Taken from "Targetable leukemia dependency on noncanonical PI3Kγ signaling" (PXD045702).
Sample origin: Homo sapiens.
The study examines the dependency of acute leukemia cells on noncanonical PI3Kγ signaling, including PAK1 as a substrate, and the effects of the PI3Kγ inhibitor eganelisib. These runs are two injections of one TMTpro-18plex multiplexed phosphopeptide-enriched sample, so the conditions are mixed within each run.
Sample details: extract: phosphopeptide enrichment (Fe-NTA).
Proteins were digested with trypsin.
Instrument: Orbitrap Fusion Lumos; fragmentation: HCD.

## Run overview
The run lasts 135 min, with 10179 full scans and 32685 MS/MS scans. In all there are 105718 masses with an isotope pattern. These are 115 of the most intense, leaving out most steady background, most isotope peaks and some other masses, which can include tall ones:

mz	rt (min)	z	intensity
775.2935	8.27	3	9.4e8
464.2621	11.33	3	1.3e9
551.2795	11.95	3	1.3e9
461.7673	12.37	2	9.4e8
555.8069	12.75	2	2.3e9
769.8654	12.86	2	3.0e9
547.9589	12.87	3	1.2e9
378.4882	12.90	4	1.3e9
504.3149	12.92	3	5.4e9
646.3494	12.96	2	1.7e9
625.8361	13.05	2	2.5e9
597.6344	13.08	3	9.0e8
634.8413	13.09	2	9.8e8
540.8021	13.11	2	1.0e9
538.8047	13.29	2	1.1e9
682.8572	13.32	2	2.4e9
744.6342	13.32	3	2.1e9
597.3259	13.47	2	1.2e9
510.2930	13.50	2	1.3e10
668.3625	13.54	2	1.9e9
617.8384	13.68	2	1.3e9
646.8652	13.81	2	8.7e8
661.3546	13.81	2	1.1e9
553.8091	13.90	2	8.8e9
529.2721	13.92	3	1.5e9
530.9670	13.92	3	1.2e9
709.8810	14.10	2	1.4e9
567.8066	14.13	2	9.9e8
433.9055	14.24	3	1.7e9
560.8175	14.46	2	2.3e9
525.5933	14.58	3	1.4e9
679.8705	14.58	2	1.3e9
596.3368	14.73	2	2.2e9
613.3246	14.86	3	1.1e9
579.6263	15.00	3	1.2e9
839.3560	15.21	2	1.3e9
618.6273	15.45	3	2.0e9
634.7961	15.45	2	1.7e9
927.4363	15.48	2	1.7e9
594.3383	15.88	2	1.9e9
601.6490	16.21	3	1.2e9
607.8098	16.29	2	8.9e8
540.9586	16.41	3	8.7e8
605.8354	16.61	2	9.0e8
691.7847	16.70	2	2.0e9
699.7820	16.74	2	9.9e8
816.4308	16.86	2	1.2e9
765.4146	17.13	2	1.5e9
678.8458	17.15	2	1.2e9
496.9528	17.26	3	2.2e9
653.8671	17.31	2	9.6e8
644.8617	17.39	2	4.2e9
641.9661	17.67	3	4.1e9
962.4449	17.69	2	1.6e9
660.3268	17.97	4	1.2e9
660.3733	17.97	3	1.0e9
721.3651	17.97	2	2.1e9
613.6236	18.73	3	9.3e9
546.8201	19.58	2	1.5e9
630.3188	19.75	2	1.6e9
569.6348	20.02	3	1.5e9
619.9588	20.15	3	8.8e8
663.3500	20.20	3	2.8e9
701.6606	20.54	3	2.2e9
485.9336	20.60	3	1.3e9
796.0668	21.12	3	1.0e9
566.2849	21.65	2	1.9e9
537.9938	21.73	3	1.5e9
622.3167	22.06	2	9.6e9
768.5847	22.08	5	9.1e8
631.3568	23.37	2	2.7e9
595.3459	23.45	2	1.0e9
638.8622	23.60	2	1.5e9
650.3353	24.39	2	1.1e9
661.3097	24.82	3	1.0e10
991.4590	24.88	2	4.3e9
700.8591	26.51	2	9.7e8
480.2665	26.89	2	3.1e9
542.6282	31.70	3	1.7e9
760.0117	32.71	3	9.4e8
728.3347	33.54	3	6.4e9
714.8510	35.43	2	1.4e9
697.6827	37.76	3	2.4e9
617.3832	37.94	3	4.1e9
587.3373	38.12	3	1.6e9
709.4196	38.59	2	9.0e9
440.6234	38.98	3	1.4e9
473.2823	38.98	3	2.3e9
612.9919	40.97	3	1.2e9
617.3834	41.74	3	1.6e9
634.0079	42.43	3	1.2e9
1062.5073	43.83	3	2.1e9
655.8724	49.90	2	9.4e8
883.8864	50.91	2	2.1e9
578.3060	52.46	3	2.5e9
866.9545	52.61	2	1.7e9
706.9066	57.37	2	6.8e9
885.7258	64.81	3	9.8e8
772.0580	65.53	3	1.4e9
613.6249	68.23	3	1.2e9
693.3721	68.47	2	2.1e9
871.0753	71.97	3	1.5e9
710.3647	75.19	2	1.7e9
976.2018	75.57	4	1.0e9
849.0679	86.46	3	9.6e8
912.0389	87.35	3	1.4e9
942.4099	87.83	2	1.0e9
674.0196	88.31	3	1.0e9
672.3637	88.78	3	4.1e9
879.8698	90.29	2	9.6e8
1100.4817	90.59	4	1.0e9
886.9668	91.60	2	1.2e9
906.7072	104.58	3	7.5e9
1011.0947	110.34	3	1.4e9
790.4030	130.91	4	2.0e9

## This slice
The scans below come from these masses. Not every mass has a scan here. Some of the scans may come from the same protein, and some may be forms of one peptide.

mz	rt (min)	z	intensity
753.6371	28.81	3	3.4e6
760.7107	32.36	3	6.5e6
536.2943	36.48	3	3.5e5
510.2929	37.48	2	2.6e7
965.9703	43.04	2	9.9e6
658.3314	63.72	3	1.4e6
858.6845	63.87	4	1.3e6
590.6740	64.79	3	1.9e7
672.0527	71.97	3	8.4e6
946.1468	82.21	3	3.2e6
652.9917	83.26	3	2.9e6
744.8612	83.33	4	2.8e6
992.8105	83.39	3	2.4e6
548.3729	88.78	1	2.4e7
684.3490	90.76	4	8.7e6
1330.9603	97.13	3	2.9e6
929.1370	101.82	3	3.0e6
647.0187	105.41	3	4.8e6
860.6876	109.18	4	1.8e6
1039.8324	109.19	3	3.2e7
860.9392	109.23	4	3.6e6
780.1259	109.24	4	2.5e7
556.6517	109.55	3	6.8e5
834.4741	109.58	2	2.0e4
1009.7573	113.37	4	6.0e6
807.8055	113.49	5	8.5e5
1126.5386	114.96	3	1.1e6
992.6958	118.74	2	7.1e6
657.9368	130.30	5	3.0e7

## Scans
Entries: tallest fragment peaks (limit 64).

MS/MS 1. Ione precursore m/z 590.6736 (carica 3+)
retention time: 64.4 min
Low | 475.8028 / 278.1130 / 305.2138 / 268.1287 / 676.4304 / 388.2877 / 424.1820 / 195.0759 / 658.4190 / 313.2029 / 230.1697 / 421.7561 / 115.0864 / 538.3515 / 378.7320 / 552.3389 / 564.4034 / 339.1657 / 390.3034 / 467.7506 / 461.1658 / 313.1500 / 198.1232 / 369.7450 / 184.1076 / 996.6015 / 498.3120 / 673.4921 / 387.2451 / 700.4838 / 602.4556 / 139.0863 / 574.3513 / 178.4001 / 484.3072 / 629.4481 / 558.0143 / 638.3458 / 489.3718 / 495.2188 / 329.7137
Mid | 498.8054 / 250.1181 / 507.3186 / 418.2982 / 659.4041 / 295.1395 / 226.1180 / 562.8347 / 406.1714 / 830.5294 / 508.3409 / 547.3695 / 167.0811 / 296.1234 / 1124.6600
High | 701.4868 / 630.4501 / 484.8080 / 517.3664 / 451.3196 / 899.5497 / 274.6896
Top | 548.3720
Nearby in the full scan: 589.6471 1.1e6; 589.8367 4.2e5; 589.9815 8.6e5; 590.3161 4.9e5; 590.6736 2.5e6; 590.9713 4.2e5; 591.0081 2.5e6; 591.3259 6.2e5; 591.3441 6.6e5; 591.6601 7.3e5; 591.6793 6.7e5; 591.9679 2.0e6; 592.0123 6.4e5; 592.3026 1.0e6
ID: (tmtpro)-LVLAES(ph)PQPK(tmtpro) (prob. 99%)
Fragment matches: internal PQ-CO = 198.1232; internal PQ = 226.1180; y2(2+) = 274.6896; cleaved tag = 305.2138; y4-NH3(2+) = 378.7320; y4(2+) = 387.2451; a1 = 390.3034; b1 = 418.2982; y5-H3PO4(2+) = 421.7561; y1 = 451.3196; a2 = 489.3718; b2 = 517.3664; y2 = 548.3720; parent-H3PO4(3+) = 558.0143; a3 = 602.4556; b3 = 630.4501; y3-H2O = 658.4190; y3-NH3 = 659.4041; a4 = 673.4921; y3 = 676.4304; b4 = 701.4868; b5 = 830.5294; b6-H3PO4 = 899.5497; b7-H3PO4 = 996.6015; b8-H3PO4 = 1124.6600

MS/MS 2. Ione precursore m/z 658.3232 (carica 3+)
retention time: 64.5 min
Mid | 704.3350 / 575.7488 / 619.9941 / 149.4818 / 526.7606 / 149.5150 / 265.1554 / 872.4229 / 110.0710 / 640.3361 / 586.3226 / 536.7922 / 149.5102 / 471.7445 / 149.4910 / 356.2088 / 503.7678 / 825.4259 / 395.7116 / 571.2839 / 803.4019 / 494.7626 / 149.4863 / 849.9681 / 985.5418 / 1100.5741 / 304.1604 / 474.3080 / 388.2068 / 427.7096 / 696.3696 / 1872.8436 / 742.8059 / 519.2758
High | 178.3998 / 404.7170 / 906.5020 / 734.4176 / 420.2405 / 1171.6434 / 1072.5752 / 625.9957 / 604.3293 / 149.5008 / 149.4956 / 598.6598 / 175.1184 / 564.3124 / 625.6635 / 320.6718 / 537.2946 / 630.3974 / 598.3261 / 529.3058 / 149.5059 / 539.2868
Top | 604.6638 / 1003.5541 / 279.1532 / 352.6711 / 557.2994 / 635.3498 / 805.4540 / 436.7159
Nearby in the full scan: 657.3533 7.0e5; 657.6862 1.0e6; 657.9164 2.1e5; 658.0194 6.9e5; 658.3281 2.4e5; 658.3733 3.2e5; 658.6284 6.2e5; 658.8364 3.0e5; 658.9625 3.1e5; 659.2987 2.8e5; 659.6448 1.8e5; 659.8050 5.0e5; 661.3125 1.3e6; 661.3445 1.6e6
ID: (tmtpro)-DHM(ox)VS(ph)PTAVAFLER (prob. 99%)
Fragment matches: immonium H = 110.0710; y1 = 175.1184; b2(2+) = 279.1532; y2 = 304.1604; b3(2+) = 352.6711; b1 = 420.2405; b5-H3PO4(2+) = 436.7159; a2 = 529.3058; y10-H3PO4(2+) = 536.7922; b2-H2O = 539.2868; b2 = 557.2994; y4 = 564.3124; b8-H3PO4(2+) = 571.2839; b7-H2O(2+) = 575.7488; y11-H3PO4(2+) = 586.3226; parent-H3PO4(3+) = 625.6635; parent-H3PO4(3+) M+1 = 625.9957; y5 = 635.3498; b3-CH4SO = 640.3361; b3 = 704.3350; y6 = 734.4176; b4 = 803.4019; y7 = 805.4540; b5-H3PO4 = 872.4229; y8 = 906.5020; y9-H2O = 985.5418; y9 = 1003.5541; y10-H3PO4 = 1072.5752; y11-H3PO4 = 1171.6434

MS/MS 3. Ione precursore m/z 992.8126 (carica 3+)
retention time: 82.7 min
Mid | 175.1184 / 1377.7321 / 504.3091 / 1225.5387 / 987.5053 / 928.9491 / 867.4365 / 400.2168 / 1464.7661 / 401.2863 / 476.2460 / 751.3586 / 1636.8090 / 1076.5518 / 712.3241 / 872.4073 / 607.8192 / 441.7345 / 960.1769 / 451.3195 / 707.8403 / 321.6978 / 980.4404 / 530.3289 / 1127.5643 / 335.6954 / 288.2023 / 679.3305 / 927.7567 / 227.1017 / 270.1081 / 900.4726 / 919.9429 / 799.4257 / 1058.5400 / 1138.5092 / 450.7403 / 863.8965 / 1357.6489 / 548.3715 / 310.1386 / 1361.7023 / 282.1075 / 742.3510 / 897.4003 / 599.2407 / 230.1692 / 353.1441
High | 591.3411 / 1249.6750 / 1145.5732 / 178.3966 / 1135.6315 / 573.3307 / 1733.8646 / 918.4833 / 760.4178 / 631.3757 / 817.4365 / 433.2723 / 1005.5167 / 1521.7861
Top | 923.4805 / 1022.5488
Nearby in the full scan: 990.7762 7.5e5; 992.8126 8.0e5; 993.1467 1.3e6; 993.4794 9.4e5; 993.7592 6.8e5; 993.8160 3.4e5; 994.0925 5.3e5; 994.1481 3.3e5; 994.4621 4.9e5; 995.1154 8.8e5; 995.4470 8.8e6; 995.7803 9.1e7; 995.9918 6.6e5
ID: (tmtpro)-QASPETSAS(ph)PDGSQNLVYETELLR (prob. 90%) / (tmtpro)-QAS(ph)PETSASPDGSQNLVYETELLR (prob. 10%)
These differ only in where the modification sits.
Fragment matches, taking the likeliest candidate: y1 = 175.1184; internal PE = 227.1017; internal PDG = 270.1081; y2 = 288.2023; y3 = 401.2863; b1 = 433.2723; b2 = 504.3091; y4 = 530.3289; b3-H2O = 573.3307; b3 = 591.3411; internal PDGSQN = 599.2407; y5 = 631.3757; y6 = 760.4178; b5-H2O = 799.4257; b5 = 817.4365; y15(2+) = 867.4365; b6-H2O = 900.4726; b6 = 918.4833; y7 = 923.4805; b7-H2O = 987.5053; b7 = 1005.5167; y8 = 1022.5488; b8-H2O = 1058.5400; b8 = 1076.5518; y9 = 1135.6315; b9-H3PO4 = 1145.5732; b9-H2O = 1225.5387; y10 = 1249.6750; b11-H3PO4 = 1357.6489; y11 = 1377.7321; y12 = 1464.7661; y13 = 1521.7861; y14 = 1636.8090; y15 = 1733.8646

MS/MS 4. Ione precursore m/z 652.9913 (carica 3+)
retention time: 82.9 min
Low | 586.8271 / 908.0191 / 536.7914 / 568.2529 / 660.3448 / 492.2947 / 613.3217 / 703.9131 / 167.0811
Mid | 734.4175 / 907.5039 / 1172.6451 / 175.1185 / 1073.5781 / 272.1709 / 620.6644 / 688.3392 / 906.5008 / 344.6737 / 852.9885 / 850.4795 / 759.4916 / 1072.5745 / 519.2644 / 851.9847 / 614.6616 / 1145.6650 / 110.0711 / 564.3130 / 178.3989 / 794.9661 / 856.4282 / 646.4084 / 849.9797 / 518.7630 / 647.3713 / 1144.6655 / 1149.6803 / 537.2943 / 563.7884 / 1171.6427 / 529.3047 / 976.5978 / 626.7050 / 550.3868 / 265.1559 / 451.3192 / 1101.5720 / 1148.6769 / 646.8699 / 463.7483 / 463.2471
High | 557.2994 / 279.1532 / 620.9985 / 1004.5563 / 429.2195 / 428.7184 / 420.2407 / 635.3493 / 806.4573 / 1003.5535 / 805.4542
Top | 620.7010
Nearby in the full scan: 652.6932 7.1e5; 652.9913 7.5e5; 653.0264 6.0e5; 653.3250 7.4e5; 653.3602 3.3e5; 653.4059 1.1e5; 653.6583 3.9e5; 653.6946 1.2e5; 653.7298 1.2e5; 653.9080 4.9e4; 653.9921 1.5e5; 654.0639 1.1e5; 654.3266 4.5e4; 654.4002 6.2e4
Compared with scan 2, the neutral mass is about 16.00 Da lighter. The peaks in common include that scan's b2(2+), y1, y4, y5, y6, y7, y8 and y9. Shifted by that mass, divided by the ion's charge: that scan's b3 to 688.3392, b3(2+) to 344.6737.
ID: (tmtpro)-DHMVS(ph)PTAVAFLER (prob. 99%)
Fragment matches: immonium H = 110.0711; y1 = 175.1185; b2(2+) = 279.1532; b3(2+) = 344.6737; b1 = 420.2407; b5-H3PO4(2+) = 428.7184; b5-H3PO4(2+) M+1 = 429.2195; a2 = 529.3047; y10-H3PO4(2+) = 536.7914; b2 = 557.2994; y4 = 564.3130; y5 = 635.3493; a3 = 660.3448; b3 = 688.3392; y6 = 734.4175; y7 = 805.4542; b5-H3PO4 = 856.4282; y8 = 906.5008; y9 = 1003.5535; y10-H3PO4 = 1072.5745; y11-H3PO4 = 1171.6427

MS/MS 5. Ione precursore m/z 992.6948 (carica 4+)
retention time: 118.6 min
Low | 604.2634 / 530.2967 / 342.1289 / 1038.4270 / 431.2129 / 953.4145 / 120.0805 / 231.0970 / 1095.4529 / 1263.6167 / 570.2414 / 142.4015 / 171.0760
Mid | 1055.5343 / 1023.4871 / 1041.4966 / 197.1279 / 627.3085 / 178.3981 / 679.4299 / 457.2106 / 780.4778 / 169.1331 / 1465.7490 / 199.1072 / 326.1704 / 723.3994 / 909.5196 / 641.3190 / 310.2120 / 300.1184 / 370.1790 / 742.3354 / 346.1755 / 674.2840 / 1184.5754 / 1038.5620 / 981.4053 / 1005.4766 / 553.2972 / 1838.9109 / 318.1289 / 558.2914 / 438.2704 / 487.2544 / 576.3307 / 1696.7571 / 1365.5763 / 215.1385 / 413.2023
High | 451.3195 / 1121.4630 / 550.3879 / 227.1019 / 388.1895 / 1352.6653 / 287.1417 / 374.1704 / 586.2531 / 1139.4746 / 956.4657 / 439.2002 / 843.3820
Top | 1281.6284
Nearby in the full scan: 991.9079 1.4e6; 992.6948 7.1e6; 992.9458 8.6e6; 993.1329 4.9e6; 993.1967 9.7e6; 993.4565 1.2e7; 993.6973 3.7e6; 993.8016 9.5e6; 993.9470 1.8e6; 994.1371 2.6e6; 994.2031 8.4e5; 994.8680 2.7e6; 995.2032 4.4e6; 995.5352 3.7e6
ID: (ac)-MITSELPVLQDS(ph)TNETTAHSDAGS(ph)ELEETEVK(tmtpro) (prob. 10%) / (ac)-MITSELPVLQDS(ph)TNETTAHS(ph)DAGSELEETEVK(tmtpro) (prob. 10%) / (ac)-MITSELPVLQDSTNETTAHS(ph)DAGS(ph)ELEETEVK(tmtpro) (prob. 10%) / (ac)-MITSELPVLQDS(ph)TNET(ph)TAHSDAGSELEETEVK(tmtpro) (prob. 5%) / none of these (prob. 65%)
These differ only in where the modification sits.
Fragment matches, taking the likeliest candidate: b2 = 287.1417; internal TSE-H2O = 300.1184; internal LPV = 310.2120; internal TSE = 318.1289; b3-H2O = 370.1790; b3 = 388.1895; internal ITSE = 431.2129; internal PVLQ = 438.2704; y1 = 451.3195; b4-H2O = 457.2106; y2 = 550.3879; internal PVLQD = 553.2972; y7(2+) = 576.3307; b5-H2O = 586.2531; b5 = 604.2634; y3 = 679.4299; y4 = 780.4778; y5 = 909.5196; y23(3+) = 981.4053; y6 = 1038.5620

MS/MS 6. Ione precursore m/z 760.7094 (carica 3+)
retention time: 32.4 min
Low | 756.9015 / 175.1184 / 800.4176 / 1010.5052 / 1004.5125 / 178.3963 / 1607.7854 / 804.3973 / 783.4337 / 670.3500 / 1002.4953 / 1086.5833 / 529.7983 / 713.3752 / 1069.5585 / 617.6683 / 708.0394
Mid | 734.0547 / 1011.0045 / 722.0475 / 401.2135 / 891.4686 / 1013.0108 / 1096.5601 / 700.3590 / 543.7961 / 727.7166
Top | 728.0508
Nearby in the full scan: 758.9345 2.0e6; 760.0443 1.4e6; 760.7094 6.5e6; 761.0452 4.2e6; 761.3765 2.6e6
ID: (tmtpro)-NRPPSTEPSEISLS(ph)PER (prob. 90%)
Fragment matches: y1 = 175.1184; y3 = 401.2135; b7(2+) = 543.7961; y6-H3PO4 = 670.3500; b10(2+) = 700.3590; parent-H3PO4(3+) = 728.0508; b11(2+) = 756.9015; y7-H3PO4 = 783.4337; b12(2+) = 800.4176; y15-H3PO4(2+) = 804.3973; b14-H3PO4(2+) = 891.4686; b16-H3PO4(2+) = 1004.5125; b7-NH3 = 1069.5585; b7 = 1086.5833; y10-H3PO4 = 1096.5601; y15-H3PO4 = 1607.7854

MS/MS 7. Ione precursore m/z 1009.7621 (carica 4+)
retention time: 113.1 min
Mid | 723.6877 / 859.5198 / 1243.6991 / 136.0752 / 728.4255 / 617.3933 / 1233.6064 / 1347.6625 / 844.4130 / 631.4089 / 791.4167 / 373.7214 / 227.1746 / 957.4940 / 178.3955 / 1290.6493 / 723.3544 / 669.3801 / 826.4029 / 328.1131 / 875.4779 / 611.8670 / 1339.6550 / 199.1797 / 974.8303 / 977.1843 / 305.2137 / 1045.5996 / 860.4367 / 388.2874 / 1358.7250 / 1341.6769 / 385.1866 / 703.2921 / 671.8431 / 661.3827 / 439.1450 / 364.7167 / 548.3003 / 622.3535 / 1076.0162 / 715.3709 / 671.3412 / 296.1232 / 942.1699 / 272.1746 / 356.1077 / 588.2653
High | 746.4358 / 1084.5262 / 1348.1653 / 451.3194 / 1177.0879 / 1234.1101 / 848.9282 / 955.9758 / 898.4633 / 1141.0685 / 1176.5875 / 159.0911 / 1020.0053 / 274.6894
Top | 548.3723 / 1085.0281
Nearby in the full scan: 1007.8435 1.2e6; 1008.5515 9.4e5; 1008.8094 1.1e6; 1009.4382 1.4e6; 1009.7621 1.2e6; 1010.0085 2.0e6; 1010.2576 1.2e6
ID: (tmtpro)-ENIEK(tmtpro)DEDDVDQELANIDPTWIES(ph)PK(tmtpro) as its M+1 isotope (prob. 85%) / none of these (prob. 15%)
Fragment matches: immonium W = 159.0911; y2(2+) = 274.6894; cleaved tag = 305.2137; y4-H3PO4(2+) = 373.7214; internal PTW = 385.1866; y1 = 451.3194; b2 = 548.3003; y2 = 548.3723; b5(2+) = 611.8670; y3-H3PO4 = 617.3933; y8-H3PO4(2+) = 622.3535; b3 = 661.3827; b6(2+) = 669.3801; y8(2+) = 671.3412; y8(2+) M+1 = 671.8431; y3 = 715.3709; y4-H3PO4 = 746.4358; b8(2+) = 791.4167; y4-H2O = 826.4029; y4 = 844.4130; b9(2+) = 848.9282; y5-H3PO4 = 859.5198; b10(2+) = 898.4633; b11(2+) = 955.9758; y5 = 957.4940; b12(2+) = 1020.0053; y6-H3PO4 = 1045.5996; b13-NH3(2+) = 1076.0162; b13(2+) = 1084.5262; b13(2+) M+1 = 1085.0281; b14(2+) = 1141.0685; b15(2+) = 1176.5875; b15(2+) M+1 = 1177.0879; b16(2+) = 1233.6064; b16(2+) M+1 = 1234.1101; y8-H3PO4 = 1243.6991; y8 = 1341.6769; b18(2+) = 1347.6625; b18(2+) M+1 = 1348.1653; y9-H3PO4 = 1358.7250

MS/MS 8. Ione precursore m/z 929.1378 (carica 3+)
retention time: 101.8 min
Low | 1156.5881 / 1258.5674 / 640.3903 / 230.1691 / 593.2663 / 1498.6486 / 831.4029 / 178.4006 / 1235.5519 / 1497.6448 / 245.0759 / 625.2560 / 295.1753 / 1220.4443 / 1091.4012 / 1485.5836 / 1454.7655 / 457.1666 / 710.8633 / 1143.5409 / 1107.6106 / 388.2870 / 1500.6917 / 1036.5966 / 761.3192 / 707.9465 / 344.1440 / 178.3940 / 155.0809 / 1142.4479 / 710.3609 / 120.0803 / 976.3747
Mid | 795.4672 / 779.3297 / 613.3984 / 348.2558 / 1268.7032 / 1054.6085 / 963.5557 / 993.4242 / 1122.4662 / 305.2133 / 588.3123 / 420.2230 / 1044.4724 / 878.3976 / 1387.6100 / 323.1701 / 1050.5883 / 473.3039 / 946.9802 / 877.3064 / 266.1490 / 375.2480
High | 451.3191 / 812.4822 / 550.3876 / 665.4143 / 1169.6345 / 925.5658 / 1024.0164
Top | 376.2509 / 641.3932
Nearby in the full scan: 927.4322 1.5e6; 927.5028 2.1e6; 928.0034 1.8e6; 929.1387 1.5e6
ID: (tmtpro)-APPAPGPASGGS(ph)GEVDELFDVK(tmtpro) (prob. 99%)
Fragment matches: immonium F = 120.0803; internal PG = 155.0809; internal DE = 245.0759; internal PPA = 266.1490; cleaved tag = 305.2133; internal PAPG = 323.1701; internal EVD = 344.1440; a1 = 348.2558; b1 = 376.2509; internal PPAPG = 420.2230; y1 = 451.3191; b2 = 473.3039; y2 = 550.3876; a4 = 613.3984; b4 = 641.3932; y3 = 665.4143; b6 = 795.4672; y4 = 812.4822; y5 = 925.5658; y16-H3PO4(2+) = 946.9802; b8 = 963.5557; y18-H3PO4(2+) = 1024.0164; y6-H2O = 1036.5966; b9 = 1050.5883; y6 = 1054.6085; b10 = 1107.6106; y21-H3PO4(2+) = 1156.5881; y7 = 1169.6345; y8 = 1268.7032; y10 = 1454.7655

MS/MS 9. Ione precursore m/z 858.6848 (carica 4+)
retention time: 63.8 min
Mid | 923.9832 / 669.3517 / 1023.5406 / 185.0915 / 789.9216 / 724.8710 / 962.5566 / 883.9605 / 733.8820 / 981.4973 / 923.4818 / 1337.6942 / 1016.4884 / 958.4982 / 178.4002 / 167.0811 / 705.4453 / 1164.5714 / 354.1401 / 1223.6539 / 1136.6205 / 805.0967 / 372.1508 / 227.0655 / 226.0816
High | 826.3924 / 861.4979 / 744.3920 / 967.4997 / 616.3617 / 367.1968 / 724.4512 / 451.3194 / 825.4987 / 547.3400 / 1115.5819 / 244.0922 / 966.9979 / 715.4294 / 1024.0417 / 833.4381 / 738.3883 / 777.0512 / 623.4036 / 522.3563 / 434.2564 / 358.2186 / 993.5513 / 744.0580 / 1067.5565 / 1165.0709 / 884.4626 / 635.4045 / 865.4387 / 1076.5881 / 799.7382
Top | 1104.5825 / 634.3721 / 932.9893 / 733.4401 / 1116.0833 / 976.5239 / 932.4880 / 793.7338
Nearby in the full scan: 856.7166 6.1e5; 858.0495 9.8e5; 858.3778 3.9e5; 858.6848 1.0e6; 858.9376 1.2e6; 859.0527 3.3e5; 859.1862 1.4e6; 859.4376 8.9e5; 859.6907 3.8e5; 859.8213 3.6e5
ID: (tmtpro)-ELSVQDQPSLS(ph)PTSLQNSSSHTTTAK(tmtpro) (prob. 98%)
Fragment matches: internal PS-H2O = 167.0811; internal PS = 185.0915; internal QD = 244.0922; internal QDQ = 372.1508; b1 = 434.2564; y1 = 451.3194; y2 = 522.3563; b2 = 547.3400; b3-H2O = 616.3617; y3 = 623.4036; b3 = 634.3721; y10(2+) = 669.3517; a4 = 705.4453; b4-H2O = 715.4294; y4 = 724.4512; y11-NH3(2+) = 724.8710; b4 = 733.4401; y12(2+) = 789.9216; y5 = 825.4987; y13(2+) = 833.4381; b5 = 861.4979; y14(2+) = 883.9605; y14(2+) M+1 = 884.4626; y15-H2O(2+) = 923.4818; y15-NH3(2+) = 923.9832; y15(2+) = 932.4880; y15(2+) M+1 = 932.9893; y6 = 962.5566; y16-H3PO4(2+) = 966.9979; y16-H3PO4(2+) M+1 = 967.4997; b6 = 976.5239; y17-H3PO4(2+) = 1023.5406; y17-H3PO4(2+) M+1 = 1024.0417; a7 = 1076.5881; b7 = 1104.5825; y19-H3PO4(2+) = 1115.5819; y8 = 1136.6205; y19(2+) = 1164.5714; y19(2+) M+1 = 1165.0709; y9 = 1223.6539; y10 = 1337.6942

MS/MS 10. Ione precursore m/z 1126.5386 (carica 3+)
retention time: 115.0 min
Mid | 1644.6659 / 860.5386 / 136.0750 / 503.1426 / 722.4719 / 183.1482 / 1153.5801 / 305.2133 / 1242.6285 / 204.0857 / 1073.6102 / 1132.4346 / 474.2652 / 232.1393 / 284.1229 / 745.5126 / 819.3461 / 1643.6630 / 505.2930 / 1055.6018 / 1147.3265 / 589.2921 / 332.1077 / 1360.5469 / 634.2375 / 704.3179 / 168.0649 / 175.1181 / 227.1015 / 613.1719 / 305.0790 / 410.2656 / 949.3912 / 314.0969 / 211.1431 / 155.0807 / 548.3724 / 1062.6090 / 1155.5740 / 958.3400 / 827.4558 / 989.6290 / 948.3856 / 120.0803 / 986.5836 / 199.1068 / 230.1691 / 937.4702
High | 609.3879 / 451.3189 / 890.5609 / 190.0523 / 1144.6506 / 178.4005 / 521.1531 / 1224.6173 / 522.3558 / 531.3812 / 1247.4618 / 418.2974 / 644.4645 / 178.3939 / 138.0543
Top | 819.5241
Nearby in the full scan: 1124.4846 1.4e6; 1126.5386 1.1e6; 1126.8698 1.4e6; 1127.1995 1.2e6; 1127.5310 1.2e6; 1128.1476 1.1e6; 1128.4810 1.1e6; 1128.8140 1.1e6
ID: (tmtpro)-LILTDS(ph)GSAPTFC(cam)S(ph)DDEDVAPLSAK(tmtpro) (prob. 55%) / (tmtpro)-LILTDS(ph)GSAPT(ph)FC(cam)SDDEDVAPLSAK(tmtpro) (prob. 30%) / none of these (prob. 15%)
These differ only in where the modification sits.
Fragment matches, taking the likeliest candidate: immonium F = 120.0803; internal PL-CO = 183.1482; internal PT = 199.1068; internal PL = 211.1431; cleaved tag = 305.2133; y5(2+) = 410.2656; b1 = 418.2974; y1 = 451.3189; y2 = 522.3558; b2 = 531.3812; y3 = 609.3879; b3 = 644.4645; y4 = 722.4719; b4 = 745.5126; y5 = 819.5241; b5 = 860.5386; y6 = 890.5609; b7-H3PO4 = 986.5836; y7 = 989.6290; b8-H3PO4 = 1073.6102; b9-H3PO4 = 1144.6506; b8-H2O = 1153.5801; b9-H2O = 1224.6173; b9 = 1242.6285

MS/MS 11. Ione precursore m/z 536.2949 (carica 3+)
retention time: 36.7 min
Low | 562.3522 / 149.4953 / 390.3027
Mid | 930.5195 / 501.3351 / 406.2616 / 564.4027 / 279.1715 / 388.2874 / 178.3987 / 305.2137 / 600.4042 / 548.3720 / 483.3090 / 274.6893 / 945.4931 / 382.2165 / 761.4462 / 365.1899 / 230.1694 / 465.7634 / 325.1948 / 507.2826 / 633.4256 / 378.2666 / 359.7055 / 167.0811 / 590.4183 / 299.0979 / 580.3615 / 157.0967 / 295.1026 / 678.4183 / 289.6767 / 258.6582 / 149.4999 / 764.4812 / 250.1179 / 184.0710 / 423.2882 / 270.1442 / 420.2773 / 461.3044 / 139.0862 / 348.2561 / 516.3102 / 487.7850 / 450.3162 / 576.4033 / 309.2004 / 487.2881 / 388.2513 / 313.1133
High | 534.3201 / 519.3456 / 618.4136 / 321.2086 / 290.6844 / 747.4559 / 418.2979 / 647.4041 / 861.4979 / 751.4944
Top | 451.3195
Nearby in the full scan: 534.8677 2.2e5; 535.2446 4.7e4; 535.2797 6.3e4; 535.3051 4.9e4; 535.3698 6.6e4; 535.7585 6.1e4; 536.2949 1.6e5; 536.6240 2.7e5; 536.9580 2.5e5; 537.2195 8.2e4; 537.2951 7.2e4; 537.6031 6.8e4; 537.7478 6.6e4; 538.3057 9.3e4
ID: (tmtpro)-TQLNDS(ph)LK(tmtpro) (prob. 98%)
Fragment matches: cleaved tag = 305.2137; a1 = 378.2666; b1 = 406.2616; y1 = 451.3195; b2-H2O = 516.3102; b2 = 534.3201; y2 = 564.4027; y3-H3PO4 = 633.4256; b3 = 647.4041; b4 = 761.4462; b6-H3PO4 = 945.4931

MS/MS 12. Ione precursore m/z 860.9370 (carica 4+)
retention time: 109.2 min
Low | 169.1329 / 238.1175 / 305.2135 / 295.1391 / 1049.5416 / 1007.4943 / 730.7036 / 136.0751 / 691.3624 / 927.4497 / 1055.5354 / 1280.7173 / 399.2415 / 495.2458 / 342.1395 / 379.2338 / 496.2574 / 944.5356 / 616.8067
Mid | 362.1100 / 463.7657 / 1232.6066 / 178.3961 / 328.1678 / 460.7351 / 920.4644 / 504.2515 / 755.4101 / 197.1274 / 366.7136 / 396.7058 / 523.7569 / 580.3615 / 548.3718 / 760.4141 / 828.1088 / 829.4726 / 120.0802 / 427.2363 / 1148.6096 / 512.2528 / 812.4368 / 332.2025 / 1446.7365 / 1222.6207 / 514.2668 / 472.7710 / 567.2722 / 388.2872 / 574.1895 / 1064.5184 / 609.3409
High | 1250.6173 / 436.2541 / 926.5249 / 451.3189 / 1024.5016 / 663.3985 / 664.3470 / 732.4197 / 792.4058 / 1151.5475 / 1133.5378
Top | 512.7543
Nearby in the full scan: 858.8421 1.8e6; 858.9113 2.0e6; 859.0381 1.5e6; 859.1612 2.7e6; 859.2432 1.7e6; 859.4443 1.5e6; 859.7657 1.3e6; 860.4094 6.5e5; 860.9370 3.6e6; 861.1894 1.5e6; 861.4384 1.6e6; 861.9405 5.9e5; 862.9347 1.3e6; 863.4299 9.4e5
ID: (tmtpro)-MPMQQSGSVPVMVSLQGPASVPPS(ph)PDK(tmtpro) as its M+1 isotope (prob. 90%) / (tmtpro)-MPMQQSGSVPVMVSLQ(deam)GPASVPPS(ph)PDK(tmtpro) (prob. 10%)
A deamidated peptide is hard to tell from a heavier isotope of the unmodified one.
Fragment matches, taking the likeliest candidate: internal VP-CO = 169.1329; internal VP = 197.1274; cleaved tag = 305.2135; internal PVM = 328.1678; y3(2+) = 332.2025; internal PPS(ph) = 362.1100; y4-H3PO4(2+) = 366.7136; internal VPVM = 427.2363; b1 = 436.2541; y1 = 451.3189; y6-H3PO4(2+) = 463.7657; y6(2+) = 512.7543; internal PVMVS = 514.2668; internal PPS(ph)PD = 574.1895; y3 = 663.3985; b3 = 664.3470; y4-H3PO4 = 732.4197; b4 = 792.4058; y5-H3PO4 = 829.4726; b5 = 920.4644; y6-H3PO4 = 926.5249; y5 = 927.4497; b6 = 1007.4943; y6 = 1024.5016; b7 = 1064.5184; b8-H2O = 1133.5378; b8 = 1151.5475; a9 = 1222.6207; b9-H2O = 1232.6066; b9 = 1250.6173; y10-H3PO4 = 1280.7173; b11 = 1446.7365

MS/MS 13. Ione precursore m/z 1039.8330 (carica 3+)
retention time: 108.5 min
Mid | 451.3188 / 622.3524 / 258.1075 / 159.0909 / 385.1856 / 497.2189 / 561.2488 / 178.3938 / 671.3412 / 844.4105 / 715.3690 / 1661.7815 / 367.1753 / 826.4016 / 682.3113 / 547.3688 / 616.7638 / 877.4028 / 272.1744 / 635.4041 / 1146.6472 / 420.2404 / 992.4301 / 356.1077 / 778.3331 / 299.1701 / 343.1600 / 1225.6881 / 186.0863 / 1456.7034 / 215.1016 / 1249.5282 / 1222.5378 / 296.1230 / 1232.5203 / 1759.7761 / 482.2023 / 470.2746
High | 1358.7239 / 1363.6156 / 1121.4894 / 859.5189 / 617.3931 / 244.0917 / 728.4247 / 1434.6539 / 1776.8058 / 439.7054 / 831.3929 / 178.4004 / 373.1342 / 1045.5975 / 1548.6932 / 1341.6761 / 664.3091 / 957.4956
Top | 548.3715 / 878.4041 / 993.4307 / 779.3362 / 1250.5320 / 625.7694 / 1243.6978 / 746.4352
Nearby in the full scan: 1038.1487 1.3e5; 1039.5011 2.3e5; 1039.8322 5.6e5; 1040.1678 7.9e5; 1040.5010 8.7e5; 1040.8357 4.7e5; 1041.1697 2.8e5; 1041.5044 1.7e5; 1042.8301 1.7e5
ID: (tmtpro)-DEDDVDQELANIDPTWIES(ph)PK(tmtpro) (prob. 99%)
Fragment matches: immonium W = 159.0909; internal AN = 186.0863; internal DV = 215.1016; internal DQ = 244.0917; internal QE = 258.1075; internal LAN = 299.1701; internal VDQ = 343.1600; internal PTW-H2O = 367.1753; internal DQE = 373.1342; internal PTW = 385.1856; b1 = 420.2404; y1 = 451.3188; y2 = 548.3715; y3-H3PO4 = 617.3931; y8-H3PO4(2+) = 622.3524; b3 = 664.3091; y8(2+) = 671.3412; y3 = 715.3690; y4-H3PO4 = 746.4352; b4 = 779.3362; y4-H2O = 826.4016; y4 = 844.4105; y5-H3PO4 = 859.5189; b5 = 878.4041; y5 = 957.4956; b6 = 993.4307; y6-H3PO4 = 1045.5975; b7 = 1121.4894; y7-H3PO4 = 1146.6472; a8 = 1222.5378; b8-H2O = 1232.5203; y8-H3PO4 = 1243.6978; b8 = 1250.5320; y8 = 1341.6761; y9-H3PO4 = 1358.7239; b9 = 1363.6156; b10 = 1434.6539; y9 = 1456.7034; b11 = 1548.6932; b12 = 1661.7815; b13-NH3 = 1759.7761; b13 = 1776.8058

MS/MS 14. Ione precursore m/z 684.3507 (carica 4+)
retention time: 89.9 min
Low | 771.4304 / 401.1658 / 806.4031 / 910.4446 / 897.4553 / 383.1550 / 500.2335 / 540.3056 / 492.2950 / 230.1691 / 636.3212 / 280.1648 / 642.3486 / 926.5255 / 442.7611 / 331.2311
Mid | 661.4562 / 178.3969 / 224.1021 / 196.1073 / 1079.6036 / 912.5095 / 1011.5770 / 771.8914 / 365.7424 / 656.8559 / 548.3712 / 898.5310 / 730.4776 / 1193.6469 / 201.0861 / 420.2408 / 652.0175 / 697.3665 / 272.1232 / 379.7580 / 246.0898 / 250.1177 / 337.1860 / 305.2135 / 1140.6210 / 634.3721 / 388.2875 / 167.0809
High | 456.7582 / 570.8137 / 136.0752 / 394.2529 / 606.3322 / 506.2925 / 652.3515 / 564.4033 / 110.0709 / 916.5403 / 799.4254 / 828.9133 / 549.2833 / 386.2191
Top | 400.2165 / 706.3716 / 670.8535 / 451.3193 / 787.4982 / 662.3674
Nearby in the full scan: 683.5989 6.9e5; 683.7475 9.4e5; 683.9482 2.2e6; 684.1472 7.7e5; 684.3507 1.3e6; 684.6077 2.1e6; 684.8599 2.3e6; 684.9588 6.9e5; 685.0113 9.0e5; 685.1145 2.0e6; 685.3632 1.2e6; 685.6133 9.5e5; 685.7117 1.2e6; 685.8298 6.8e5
ID: no confident match

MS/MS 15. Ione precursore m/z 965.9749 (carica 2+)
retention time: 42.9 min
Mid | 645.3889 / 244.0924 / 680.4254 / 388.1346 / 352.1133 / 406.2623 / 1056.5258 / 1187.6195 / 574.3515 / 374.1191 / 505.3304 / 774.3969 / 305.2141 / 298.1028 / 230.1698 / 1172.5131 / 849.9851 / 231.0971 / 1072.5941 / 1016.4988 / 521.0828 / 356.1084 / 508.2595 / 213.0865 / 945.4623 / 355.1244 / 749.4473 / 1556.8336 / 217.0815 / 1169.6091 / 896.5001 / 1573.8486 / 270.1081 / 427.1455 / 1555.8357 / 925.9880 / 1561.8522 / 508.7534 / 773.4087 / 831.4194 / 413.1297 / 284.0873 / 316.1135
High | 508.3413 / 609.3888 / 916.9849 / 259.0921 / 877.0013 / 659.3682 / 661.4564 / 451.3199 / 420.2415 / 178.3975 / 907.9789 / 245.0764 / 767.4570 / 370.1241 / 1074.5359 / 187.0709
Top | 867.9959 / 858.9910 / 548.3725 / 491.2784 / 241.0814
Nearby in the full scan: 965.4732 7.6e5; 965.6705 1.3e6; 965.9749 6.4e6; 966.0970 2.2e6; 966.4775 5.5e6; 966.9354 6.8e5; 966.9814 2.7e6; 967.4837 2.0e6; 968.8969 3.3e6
ID: (tmtpro)-TVS(ph)AS(ph)STGDLPK(tmtpro) (prob. 40%) / (tmtpro)-TVS(ph)ASS(ph)TGDLPK(tmtpro) (prob. 40%) / (tmtpro)-TVS(ph)ASST(ph)GDLPK(tmtpro) (prob. 15%)
These differ only in where the modification sits.
Fragment matches, taking the likeliest candidate: cleaved tag = 305.2141; b1 = 406.2623; y1 = 451.3199; b2 = 505.3304; y2 = 548.3725; b3-H3PO4 = 574.3515; b4-H3PO4 = 645.3889; y3 = 661.4564; parent-H3PO4(2+) = 916.9849; b9-H3PO4 = 1172.5131

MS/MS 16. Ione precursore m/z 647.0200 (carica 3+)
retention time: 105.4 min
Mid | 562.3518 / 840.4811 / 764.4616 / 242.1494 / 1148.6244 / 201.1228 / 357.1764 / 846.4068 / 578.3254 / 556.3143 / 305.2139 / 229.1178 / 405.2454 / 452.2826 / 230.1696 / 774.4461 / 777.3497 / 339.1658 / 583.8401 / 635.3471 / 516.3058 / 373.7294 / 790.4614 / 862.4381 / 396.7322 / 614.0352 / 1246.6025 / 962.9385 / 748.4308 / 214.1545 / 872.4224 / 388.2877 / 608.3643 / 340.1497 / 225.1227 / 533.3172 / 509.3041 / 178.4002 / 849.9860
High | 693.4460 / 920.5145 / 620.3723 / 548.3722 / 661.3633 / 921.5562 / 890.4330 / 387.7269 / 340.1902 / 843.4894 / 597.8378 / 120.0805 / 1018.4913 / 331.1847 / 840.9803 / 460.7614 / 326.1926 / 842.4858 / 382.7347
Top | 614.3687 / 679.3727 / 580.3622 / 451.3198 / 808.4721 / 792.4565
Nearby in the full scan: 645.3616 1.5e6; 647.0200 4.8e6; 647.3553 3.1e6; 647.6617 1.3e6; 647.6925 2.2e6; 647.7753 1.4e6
ID: (tmtpro)-FGS(ph)TLQLDLEK(tmtpro) (prob. 95%) / (tmtpro)-FGST(ph)LQLDLEK(tmtpro) (prob. 5%)
These differ only in where the modification sits.
Fragment matches, taking the likeliest candidate: immonium F = 120.0805; internal LD-CO = 201.1228; internal LQ-CO = 214.1545; internal LD = 229.1178; internal LQ = 242.1494; cleaved tag = 305.2139; internal QLD = 357.1764; y1 = 451.3198; b1 = 452.2826; b2 = 509.3041; y6-H2O(2+) = 516.3058; y2-H2O = 562.3518; b3-H3PO4 = 578.3254; y2 = 580.3622; b4-H3PO4 = 679.3727; y3 = 693.4460; b4 = 777.3497; y4-H2O = 790.4614; b5-H3PO4 = 792.4565; y4 = 808.4721; a5 = 862.4381; b5-H2O = 872.4224; b5 = 890.4330; b6-H3PO4 = 920.5145; y5 = 921.5562; b6 = 1018.4913; b8-H3PO4 = 1148.6244; b8 = 1246.6025

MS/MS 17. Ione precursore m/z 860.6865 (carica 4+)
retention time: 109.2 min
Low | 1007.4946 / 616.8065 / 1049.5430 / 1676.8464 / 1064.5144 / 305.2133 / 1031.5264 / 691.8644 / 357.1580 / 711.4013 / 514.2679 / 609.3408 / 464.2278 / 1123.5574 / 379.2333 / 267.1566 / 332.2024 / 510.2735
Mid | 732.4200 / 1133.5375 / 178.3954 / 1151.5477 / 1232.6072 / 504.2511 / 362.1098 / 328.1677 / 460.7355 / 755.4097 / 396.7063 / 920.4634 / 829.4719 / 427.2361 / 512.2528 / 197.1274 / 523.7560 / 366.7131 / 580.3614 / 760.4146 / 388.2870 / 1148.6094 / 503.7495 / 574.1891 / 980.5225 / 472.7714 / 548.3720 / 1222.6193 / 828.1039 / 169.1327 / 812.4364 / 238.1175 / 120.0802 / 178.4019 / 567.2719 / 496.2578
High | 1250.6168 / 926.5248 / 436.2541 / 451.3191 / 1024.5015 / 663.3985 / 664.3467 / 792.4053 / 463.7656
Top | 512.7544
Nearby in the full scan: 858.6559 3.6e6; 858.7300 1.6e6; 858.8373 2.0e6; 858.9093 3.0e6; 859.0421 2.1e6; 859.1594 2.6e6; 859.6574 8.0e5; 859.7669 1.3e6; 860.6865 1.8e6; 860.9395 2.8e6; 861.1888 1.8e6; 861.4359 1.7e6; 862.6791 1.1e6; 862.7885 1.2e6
ID: (tmtpro)-MPMQQSGSVPVMVSLQGPASVPPS(ph)PDK(tmtpro) (prob. 99%)
Fragment matches: internal VP-CO = 169.1327; internal VP = 197.1274; cleaved tag = 305.2133; internal PVM = 328.1677; y3(2+) = 332.2024; internal PMQ = 357.1580; internal PPS(ph) = 362.1098; y4-H3PO4(2+) = 366.7131; internal VPVM = 427.2361; b1 = 436.2541; y1 = 451.3191; y6-H3PO4(2+) = 463.7656; y5(2+) = 464.2278; y6-H2O(2+) = 503.7495; y6(2+) = 512.7544; internal PVMVS = 514.2679; internal PPS(ph)PD = 574.1891; y3 = 663.3985; b3 = 664.3467; y4-H3PO4 = 732.4200; b4 = 792.4053; y5-H3PO4 = 829.4719; b5 = 920.4634; y6-H3PO4 = 926.5248; b6 = 1007.4946; y6 = 1024.5015; b7 = 1064.5144; a8 = 1123.5574; b8-H2O = 1133.5375; b8 = 1151.5477; a9 = 1222.6193; b9-H2O = 1232.6072; b9 = 1250.6168; b13 = 1676.8464

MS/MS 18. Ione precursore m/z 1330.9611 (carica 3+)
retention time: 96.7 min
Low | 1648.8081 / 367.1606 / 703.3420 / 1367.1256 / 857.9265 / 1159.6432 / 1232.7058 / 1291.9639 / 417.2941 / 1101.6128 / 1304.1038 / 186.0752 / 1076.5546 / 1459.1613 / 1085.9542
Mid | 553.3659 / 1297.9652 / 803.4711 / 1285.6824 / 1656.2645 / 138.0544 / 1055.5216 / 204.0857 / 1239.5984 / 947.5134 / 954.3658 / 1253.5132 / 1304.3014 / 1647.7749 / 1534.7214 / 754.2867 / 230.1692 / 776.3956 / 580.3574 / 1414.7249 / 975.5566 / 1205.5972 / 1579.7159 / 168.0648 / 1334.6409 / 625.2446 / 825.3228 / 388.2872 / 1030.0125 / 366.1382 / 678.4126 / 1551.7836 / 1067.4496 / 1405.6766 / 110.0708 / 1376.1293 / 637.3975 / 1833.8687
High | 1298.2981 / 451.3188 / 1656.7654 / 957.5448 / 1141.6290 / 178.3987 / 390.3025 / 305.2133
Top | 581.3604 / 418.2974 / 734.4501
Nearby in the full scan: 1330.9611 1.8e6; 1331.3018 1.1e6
ID: unassigned

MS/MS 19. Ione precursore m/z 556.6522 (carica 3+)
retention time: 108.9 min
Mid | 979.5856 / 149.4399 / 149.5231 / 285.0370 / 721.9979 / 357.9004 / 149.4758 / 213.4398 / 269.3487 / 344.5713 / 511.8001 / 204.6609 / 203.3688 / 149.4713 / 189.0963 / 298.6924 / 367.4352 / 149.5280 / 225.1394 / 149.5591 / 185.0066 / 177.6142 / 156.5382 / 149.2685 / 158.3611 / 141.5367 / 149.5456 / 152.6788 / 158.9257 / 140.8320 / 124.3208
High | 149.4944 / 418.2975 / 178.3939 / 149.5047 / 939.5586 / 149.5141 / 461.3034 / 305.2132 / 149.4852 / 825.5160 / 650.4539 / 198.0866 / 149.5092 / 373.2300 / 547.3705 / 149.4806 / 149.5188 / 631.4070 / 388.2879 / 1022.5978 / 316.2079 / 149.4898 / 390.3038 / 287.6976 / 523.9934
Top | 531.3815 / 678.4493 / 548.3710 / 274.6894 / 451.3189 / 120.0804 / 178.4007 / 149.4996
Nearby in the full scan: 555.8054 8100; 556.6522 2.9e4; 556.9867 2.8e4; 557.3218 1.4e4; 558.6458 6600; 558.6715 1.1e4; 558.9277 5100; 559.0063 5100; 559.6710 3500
ID: (tmtpro)-ILFFNT(ph)PK(tmtpro) (prob. 99%)
Fragment matches: immonium F = 120.0804; y2(2+) = 274.6894; cleaved tag = 305.2132; y3-H3PO4(2+) = 316.2079; y4-H3PO4(2+) = 373.2300; a1 = 390.3038; b1 = 418.2975; y1 = 451.3189; parent-H3PO4(3+) = 523.9934; b2 = 531.3815; y2 = 548.3710; y3-H3PO4 = 631.4070; a3 = 650.4539; b3 = 678.4493; b4 = 825.5160; b5 = 939.5586; b6-H3PO4 = 1022.5978

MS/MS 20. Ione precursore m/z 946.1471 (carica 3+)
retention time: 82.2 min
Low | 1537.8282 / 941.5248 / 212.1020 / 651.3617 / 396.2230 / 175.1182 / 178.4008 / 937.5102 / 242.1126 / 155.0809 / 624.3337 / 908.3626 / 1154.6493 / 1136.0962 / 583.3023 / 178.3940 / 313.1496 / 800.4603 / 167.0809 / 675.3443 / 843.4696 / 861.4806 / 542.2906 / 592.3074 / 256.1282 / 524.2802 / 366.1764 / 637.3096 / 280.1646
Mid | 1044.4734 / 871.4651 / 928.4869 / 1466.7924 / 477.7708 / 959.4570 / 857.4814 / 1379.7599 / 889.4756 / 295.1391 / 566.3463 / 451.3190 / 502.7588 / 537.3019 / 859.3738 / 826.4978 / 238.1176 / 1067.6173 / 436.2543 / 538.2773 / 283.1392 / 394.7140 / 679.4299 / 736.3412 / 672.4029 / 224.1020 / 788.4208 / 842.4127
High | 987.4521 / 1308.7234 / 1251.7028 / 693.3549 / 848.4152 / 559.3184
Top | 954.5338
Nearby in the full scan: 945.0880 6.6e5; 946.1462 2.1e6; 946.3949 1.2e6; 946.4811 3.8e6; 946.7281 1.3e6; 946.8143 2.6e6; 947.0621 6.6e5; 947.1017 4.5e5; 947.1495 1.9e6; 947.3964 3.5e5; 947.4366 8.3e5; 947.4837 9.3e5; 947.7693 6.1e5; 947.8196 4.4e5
ID: (tmtpro)-MTSS(ph)PVGPGTASAGPSLPGGALPTSVR (prob. 98%)
Fragment matches: internal GP = 155.0809; y1 = 175.1182; internal GPG = 212.1020; internal GPS-H2O = 224.1020; internal PGT-H2O = 238.1176; internal GPS = 242.1126; internal PGT = 256.1282; y5(2+) = 280.1646; internal PGGA = 283.1392; internal GPGT = 313.1496; internal PGGAL = 396.2230; b1 = 436.2543; y10(2+) = 477.7708; b2 = 537.3019; y5-NH3 = 542.2906; y5 = 559.3184; b3 = 624.3337; y6 = 672.4029; b4-H3PO4 = 693.3549; y8 = 800.4603; y9 = 857.4814; b6-H3PO4 = 889.4756; y10-NH3 = 937.5102; y10 = 954.5338; a6 = 959.4570; b6 = 987.4521; b7 = 1044.4734; y11 = 1067.6173; y12 = 1154.6493; y13 = 1251.7028; y14 = 1308.7234; y15 = 1379.7599; y16 = 1466.7924; y17 = 1537.8282

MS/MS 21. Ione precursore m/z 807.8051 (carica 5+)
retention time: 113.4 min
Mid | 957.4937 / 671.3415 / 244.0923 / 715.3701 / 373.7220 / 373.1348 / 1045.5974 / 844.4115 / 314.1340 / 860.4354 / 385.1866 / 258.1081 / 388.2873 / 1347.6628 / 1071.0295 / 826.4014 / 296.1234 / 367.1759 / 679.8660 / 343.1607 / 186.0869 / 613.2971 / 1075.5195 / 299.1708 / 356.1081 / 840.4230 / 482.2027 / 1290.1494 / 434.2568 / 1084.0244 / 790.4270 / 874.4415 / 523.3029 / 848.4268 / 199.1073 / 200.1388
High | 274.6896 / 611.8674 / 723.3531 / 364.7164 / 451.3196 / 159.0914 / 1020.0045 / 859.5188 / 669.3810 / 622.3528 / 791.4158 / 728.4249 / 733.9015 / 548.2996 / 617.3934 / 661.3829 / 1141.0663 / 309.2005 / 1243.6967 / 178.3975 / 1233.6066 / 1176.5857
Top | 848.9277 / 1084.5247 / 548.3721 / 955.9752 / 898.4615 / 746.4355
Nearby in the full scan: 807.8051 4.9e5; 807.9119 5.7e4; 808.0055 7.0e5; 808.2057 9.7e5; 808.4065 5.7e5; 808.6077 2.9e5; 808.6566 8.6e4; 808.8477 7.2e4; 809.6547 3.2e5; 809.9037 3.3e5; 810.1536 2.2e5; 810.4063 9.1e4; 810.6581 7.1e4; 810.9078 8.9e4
Compared with scan 13, the neutral mass is about 917.51 Da heavier. Shared peaks include scan 13's y1, y2, y3, y4, y5 and y8(2+).
ID: (tmtpro)-ENIEK(tmtpro)DEDDVDQELANIDPTWIES(ph)PK(tmtpro) (prob. 99%)
Fragment matches: immonium W = 159.0914; internal AN = 186.0869; internal PT = 199.1073; internal DQ = 244.0923; internal QE = 258.1081; y2(2+) = 274.6896; internal DPT-H2O = 296.1234; internal LAN = 299.1708; y3-H3PO4(2+) = 309.2005; internal DPT = 314.1340; internal VDQ = 343.1607; internal PTW-H2O = 367.1759; internal DQE = 373.1348; y4-H3PO4(2+) = 373.7220; internal PTW = 385.1866; b1 = 434.2568; y1 = 451.3196; y6-H3PO4(2+) = 523.3029; b2 = 548.2996; y2 = 548.3721; b5(2+) = 611.8674; y3-H3PO4 = 617.3934; y8-H3PO4(2+) = 622.3528; b3 = 661.3829; b6(2+) = 669.3810; y8(2+) = 671.3415; y9-H3PO4(2+) = 679.8660; y3 = 715.3701; b7(2+) = 733.9015; y4-H3PO4 = 746.4355; b4 = 790.4270; b8(2+) = 791.4158; y4-H2O = 826.4014; b9-NH3(2+) = 840.4230; y4 = 844.4115; b9(2+) = 848.9277; y5-H3PO4 = 859.5188; b10(2+) = 898.4615; b11(2+) = 955.9752; y5 = 957.4937; b12(2+) = 1020.0045; y6-H3PO4 = 1045.5974; b13-H2O(2+) = 1075.5195; b13(2+) = 1084.5247; b14(2+) = 1141.0663; b15(2+) = 1176.5857; b16(2+) = 1233.6066; y8-H3PO4 = 1243.6967; b17(2+) = 1290.1494; b18(2+) = 1347.6628

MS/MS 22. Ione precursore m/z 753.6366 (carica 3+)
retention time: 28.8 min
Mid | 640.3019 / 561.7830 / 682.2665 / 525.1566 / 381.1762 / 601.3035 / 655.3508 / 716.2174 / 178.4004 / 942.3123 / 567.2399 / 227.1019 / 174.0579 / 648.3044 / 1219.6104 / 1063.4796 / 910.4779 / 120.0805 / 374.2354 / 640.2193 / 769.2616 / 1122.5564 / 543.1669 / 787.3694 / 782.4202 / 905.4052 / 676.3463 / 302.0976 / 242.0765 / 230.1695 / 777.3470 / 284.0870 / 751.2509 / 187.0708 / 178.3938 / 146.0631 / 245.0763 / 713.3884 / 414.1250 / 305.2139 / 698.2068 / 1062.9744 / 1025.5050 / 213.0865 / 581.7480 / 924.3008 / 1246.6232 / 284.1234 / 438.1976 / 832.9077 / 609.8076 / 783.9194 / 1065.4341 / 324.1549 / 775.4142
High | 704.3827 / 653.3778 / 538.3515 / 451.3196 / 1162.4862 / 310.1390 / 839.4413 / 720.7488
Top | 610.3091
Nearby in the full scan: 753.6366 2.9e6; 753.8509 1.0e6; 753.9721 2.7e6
ID: (ac)-MEGDGS(ph)DPEPPDAGEDSK(tmtpro) (prob. 99%)
Fragment matches: a1 = 146.0631; b1 = 174.0579; internal EG = 187.0708; internal DP = 213.0865; internal PE = 227.1019; internal ED = 245.0763; internal EGD-H2O = 284.0870; internal PDA = 284.1234; internal EGD = 302.0976; cleaved tag = 305.2139; internal PPD = 310.1390; internal PEP = 324.1549; internal PPDA = 381.1762; internal PPDAG = 438.1976; y1 = 451.3196; y2 = 538.3515; y8(2+) = 561.7830; internal PPDAGE = 567.2399; y9-H2O(2+) = 601.3035; y9(2+) = 610.3091; y3 = 653.3778; b7-H3PO4 = 716.2174; y4 = 782.4202; y5 = 839.4413; y6 = 910.4779; b9-H3PO4 = 942.3123; y7 = 1025.5050; y8 = 1122.5564; y9 = 1219.6104

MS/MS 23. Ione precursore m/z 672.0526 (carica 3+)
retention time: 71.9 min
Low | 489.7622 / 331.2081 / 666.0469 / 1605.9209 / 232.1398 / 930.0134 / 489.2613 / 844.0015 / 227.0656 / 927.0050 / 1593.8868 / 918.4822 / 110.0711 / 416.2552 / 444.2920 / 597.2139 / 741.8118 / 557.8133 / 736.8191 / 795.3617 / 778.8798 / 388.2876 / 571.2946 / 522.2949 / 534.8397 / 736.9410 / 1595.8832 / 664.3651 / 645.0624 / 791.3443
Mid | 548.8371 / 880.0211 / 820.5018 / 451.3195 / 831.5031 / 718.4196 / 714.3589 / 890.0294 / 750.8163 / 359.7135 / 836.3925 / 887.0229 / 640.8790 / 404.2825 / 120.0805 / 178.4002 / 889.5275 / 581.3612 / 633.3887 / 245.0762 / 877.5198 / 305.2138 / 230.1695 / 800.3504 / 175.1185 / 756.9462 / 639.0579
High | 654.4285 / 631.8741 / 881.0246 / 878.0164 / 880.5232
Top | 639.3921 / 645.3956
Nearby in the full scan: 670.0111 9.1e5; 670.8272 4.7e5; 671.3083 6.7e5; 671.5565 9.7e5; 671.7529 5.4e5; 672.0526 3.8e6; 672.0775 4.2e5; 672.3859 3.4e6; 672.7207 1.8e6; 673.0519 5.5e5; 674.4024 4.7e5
ID: (tmtpro)-VMEK(tmtpro)PS(ph)PLLVGR (prob. 99%)
Fragment matches: y1 = 175.1185; y2 = 232.1398; cleaved tag = 305.2138; y3 = 331.2081; b1 = 404.2825; y4 = 444.2920; b4(2+) = 548.8371; b6-H3PO4(2+) = 631.8741; parent-H3PO4(3+) = 639.3921; y6 = 654.4285; b3 = 664.3651; parent-H2O(3+) = 666.0469; b8-H3PO4(2+) = 736.9410; y11-H3PO4(2+) = 756.9462; y8-H3PO4 = 820.5018; y8 = 918.4822

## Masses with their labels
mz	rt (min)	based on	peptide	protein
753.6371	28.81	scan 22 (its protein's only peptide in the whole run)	(ac)-MEGDGS(ph)DPEPPDAGEDSK(tmtpro)	CXXC1 (rests on one peptide)
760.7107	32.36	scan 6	(tmtpro)-NRPPSTEPSEISLS(ph)PER	NCOA6
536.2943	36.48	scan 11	(tmtpro)-TQLNDS(ph)LK(tmtpro)	GOLGB1
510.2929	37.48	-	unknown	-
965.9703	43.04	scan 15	(tmtpro)-TVS(ph)AS(ph)STGDLPK(tmtpro) (site uncertain)	SRPK2
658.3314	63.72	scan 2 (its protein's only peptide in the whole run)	(tmtpro)-DHM(ox)VS(ph)PTAVAFLER	STX10 (rests on one peptide)
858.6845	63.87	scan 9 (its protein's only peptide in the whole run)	(tmtpro)-ELSVQDQPSLS(ph)PTSLQNSSSHTTTAK(tmtpro)	CNOT4 (or a close relative) (rests on one peptide)
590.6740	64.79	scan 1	(tmtpro)-LVLAES(ph)PQPK(tmtpro)	FAM193A
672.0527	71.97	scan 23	(tmtpro)-VMEK(tmtpro)PS(ph)PLLVGR	G3BP1 (or a close relative)
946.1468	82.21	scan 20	(tmtpro)-MTSS(ph)PVGPGTASAGPSLPGGALPTSVR	NCOA6
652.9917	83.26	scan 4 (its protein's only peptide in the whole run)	(tmtpro)-DHMVS(ph)PTAVAFLER	STX10 (rests on one peptide)
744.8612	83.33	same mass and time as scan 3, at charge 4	(tmtpro)-QASPETSAS(ph)PDGSQNLVYETELLR (site uncertain)	GOLGB1
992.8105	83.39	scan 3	(tmtpro)-QASPETSAS(ph)PDGSQNLVYETELLR (site uncertain)	GOLGB1
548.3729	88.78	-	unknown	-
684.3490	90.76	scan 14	unknown	-
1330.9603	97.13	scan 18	unknown	-
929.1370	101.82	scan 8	(tmtpro)-APPAPGPASGGS(ph)GEVDELFDVK(tmtpro)	COPE
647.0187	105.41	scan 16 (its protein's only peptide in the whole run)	(tmtpro)-FGS(ph)TLQLDLEK(tmtpro) (site uncertain)	R3HCC1 (rests on one peptide)
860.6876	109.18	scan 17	(tmtpro)-MPMQQSGSVPVMVSLQGPASVPPS(ph)PDK(tmtpro)	NCOA6
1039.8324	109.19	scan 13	(tmtpro)-DEDDVDQELANIDPTWIES(ph)PK(tmtpro)	SRPK2
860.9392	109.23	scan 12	(tmtpro)-MPMQQSGSVPVMVSLQGPASVPPS(ph)PDK(tmtpro) as its M+1 isotope	NCOA6
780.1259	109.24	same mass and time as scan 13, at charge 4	(tmtpro)-DEDDVDQELANIDPTWIES(ph)PK(tmtpro)	SRPK2
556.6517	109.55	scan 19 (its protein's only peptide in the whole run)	(tmtpro)-ILFFNT(ph)PK(tmtpro)	PSMD8 (rests on one peptide)
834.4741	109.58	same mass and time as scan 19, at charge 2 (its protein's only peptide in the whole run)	(tmtpro)-ILFFNT(ph)PK(tmtpro)	PSMD8 (rests on one peptide)
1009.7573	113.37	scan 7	(tmtpro)-ENIEK(tmtpro)DEDDVDQELANIDPTWIES(ph)PK(tmtpro) as its M+1 isotope	SRPK2
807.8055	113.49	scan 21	(tmtpro)-ENIEK(tmtpro)DEDDVDQELANIDPTWIES(ph)PK(tmtpro)	SRPK2
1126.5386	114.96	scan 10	(tmtpro)-LILTDS(ph)GSAPTFC(cam)S(ph)DDEDVAPLSAK(tmtpro) (site uncertain)	FAM193A
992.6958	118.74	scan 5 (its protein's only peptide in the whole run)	(ac)-MITSELPVLQDS(ph)TNETTAHSDAGS(ph)ELEETEVK(tmtpro) (only a guess)	STAG1, if the peptide is right (rests on one peptide)
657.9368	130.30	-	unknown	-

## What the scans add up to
- Scans 1 and 10: 2 peptides of Protein FAM193A (FAM193A, P78312). These scans cover residues 280-304 and 1139-1148 of its 1265 residues.
- Scans 3 and 11: 2 peptides of Golgin subfamily B member 1 (GOLGB1, Q14789). These scans cover residues 3008-3039 of its 3259 residues.
- Scans 6, 12, 17 and 20: 3 peptides of Nuclear receptor coactivator 6 (NCOA6, Q14686). These scans cover residues 1068-1094, 1227-1243 and 1889-1915 of its 2063 residues.
- Scans 7, 13, 15 and 21: 3 peptides of SRSF protein kinase 2 (SRPK2, P78362). These scans cover residues 357-382 and 492-503 of its 688 residues.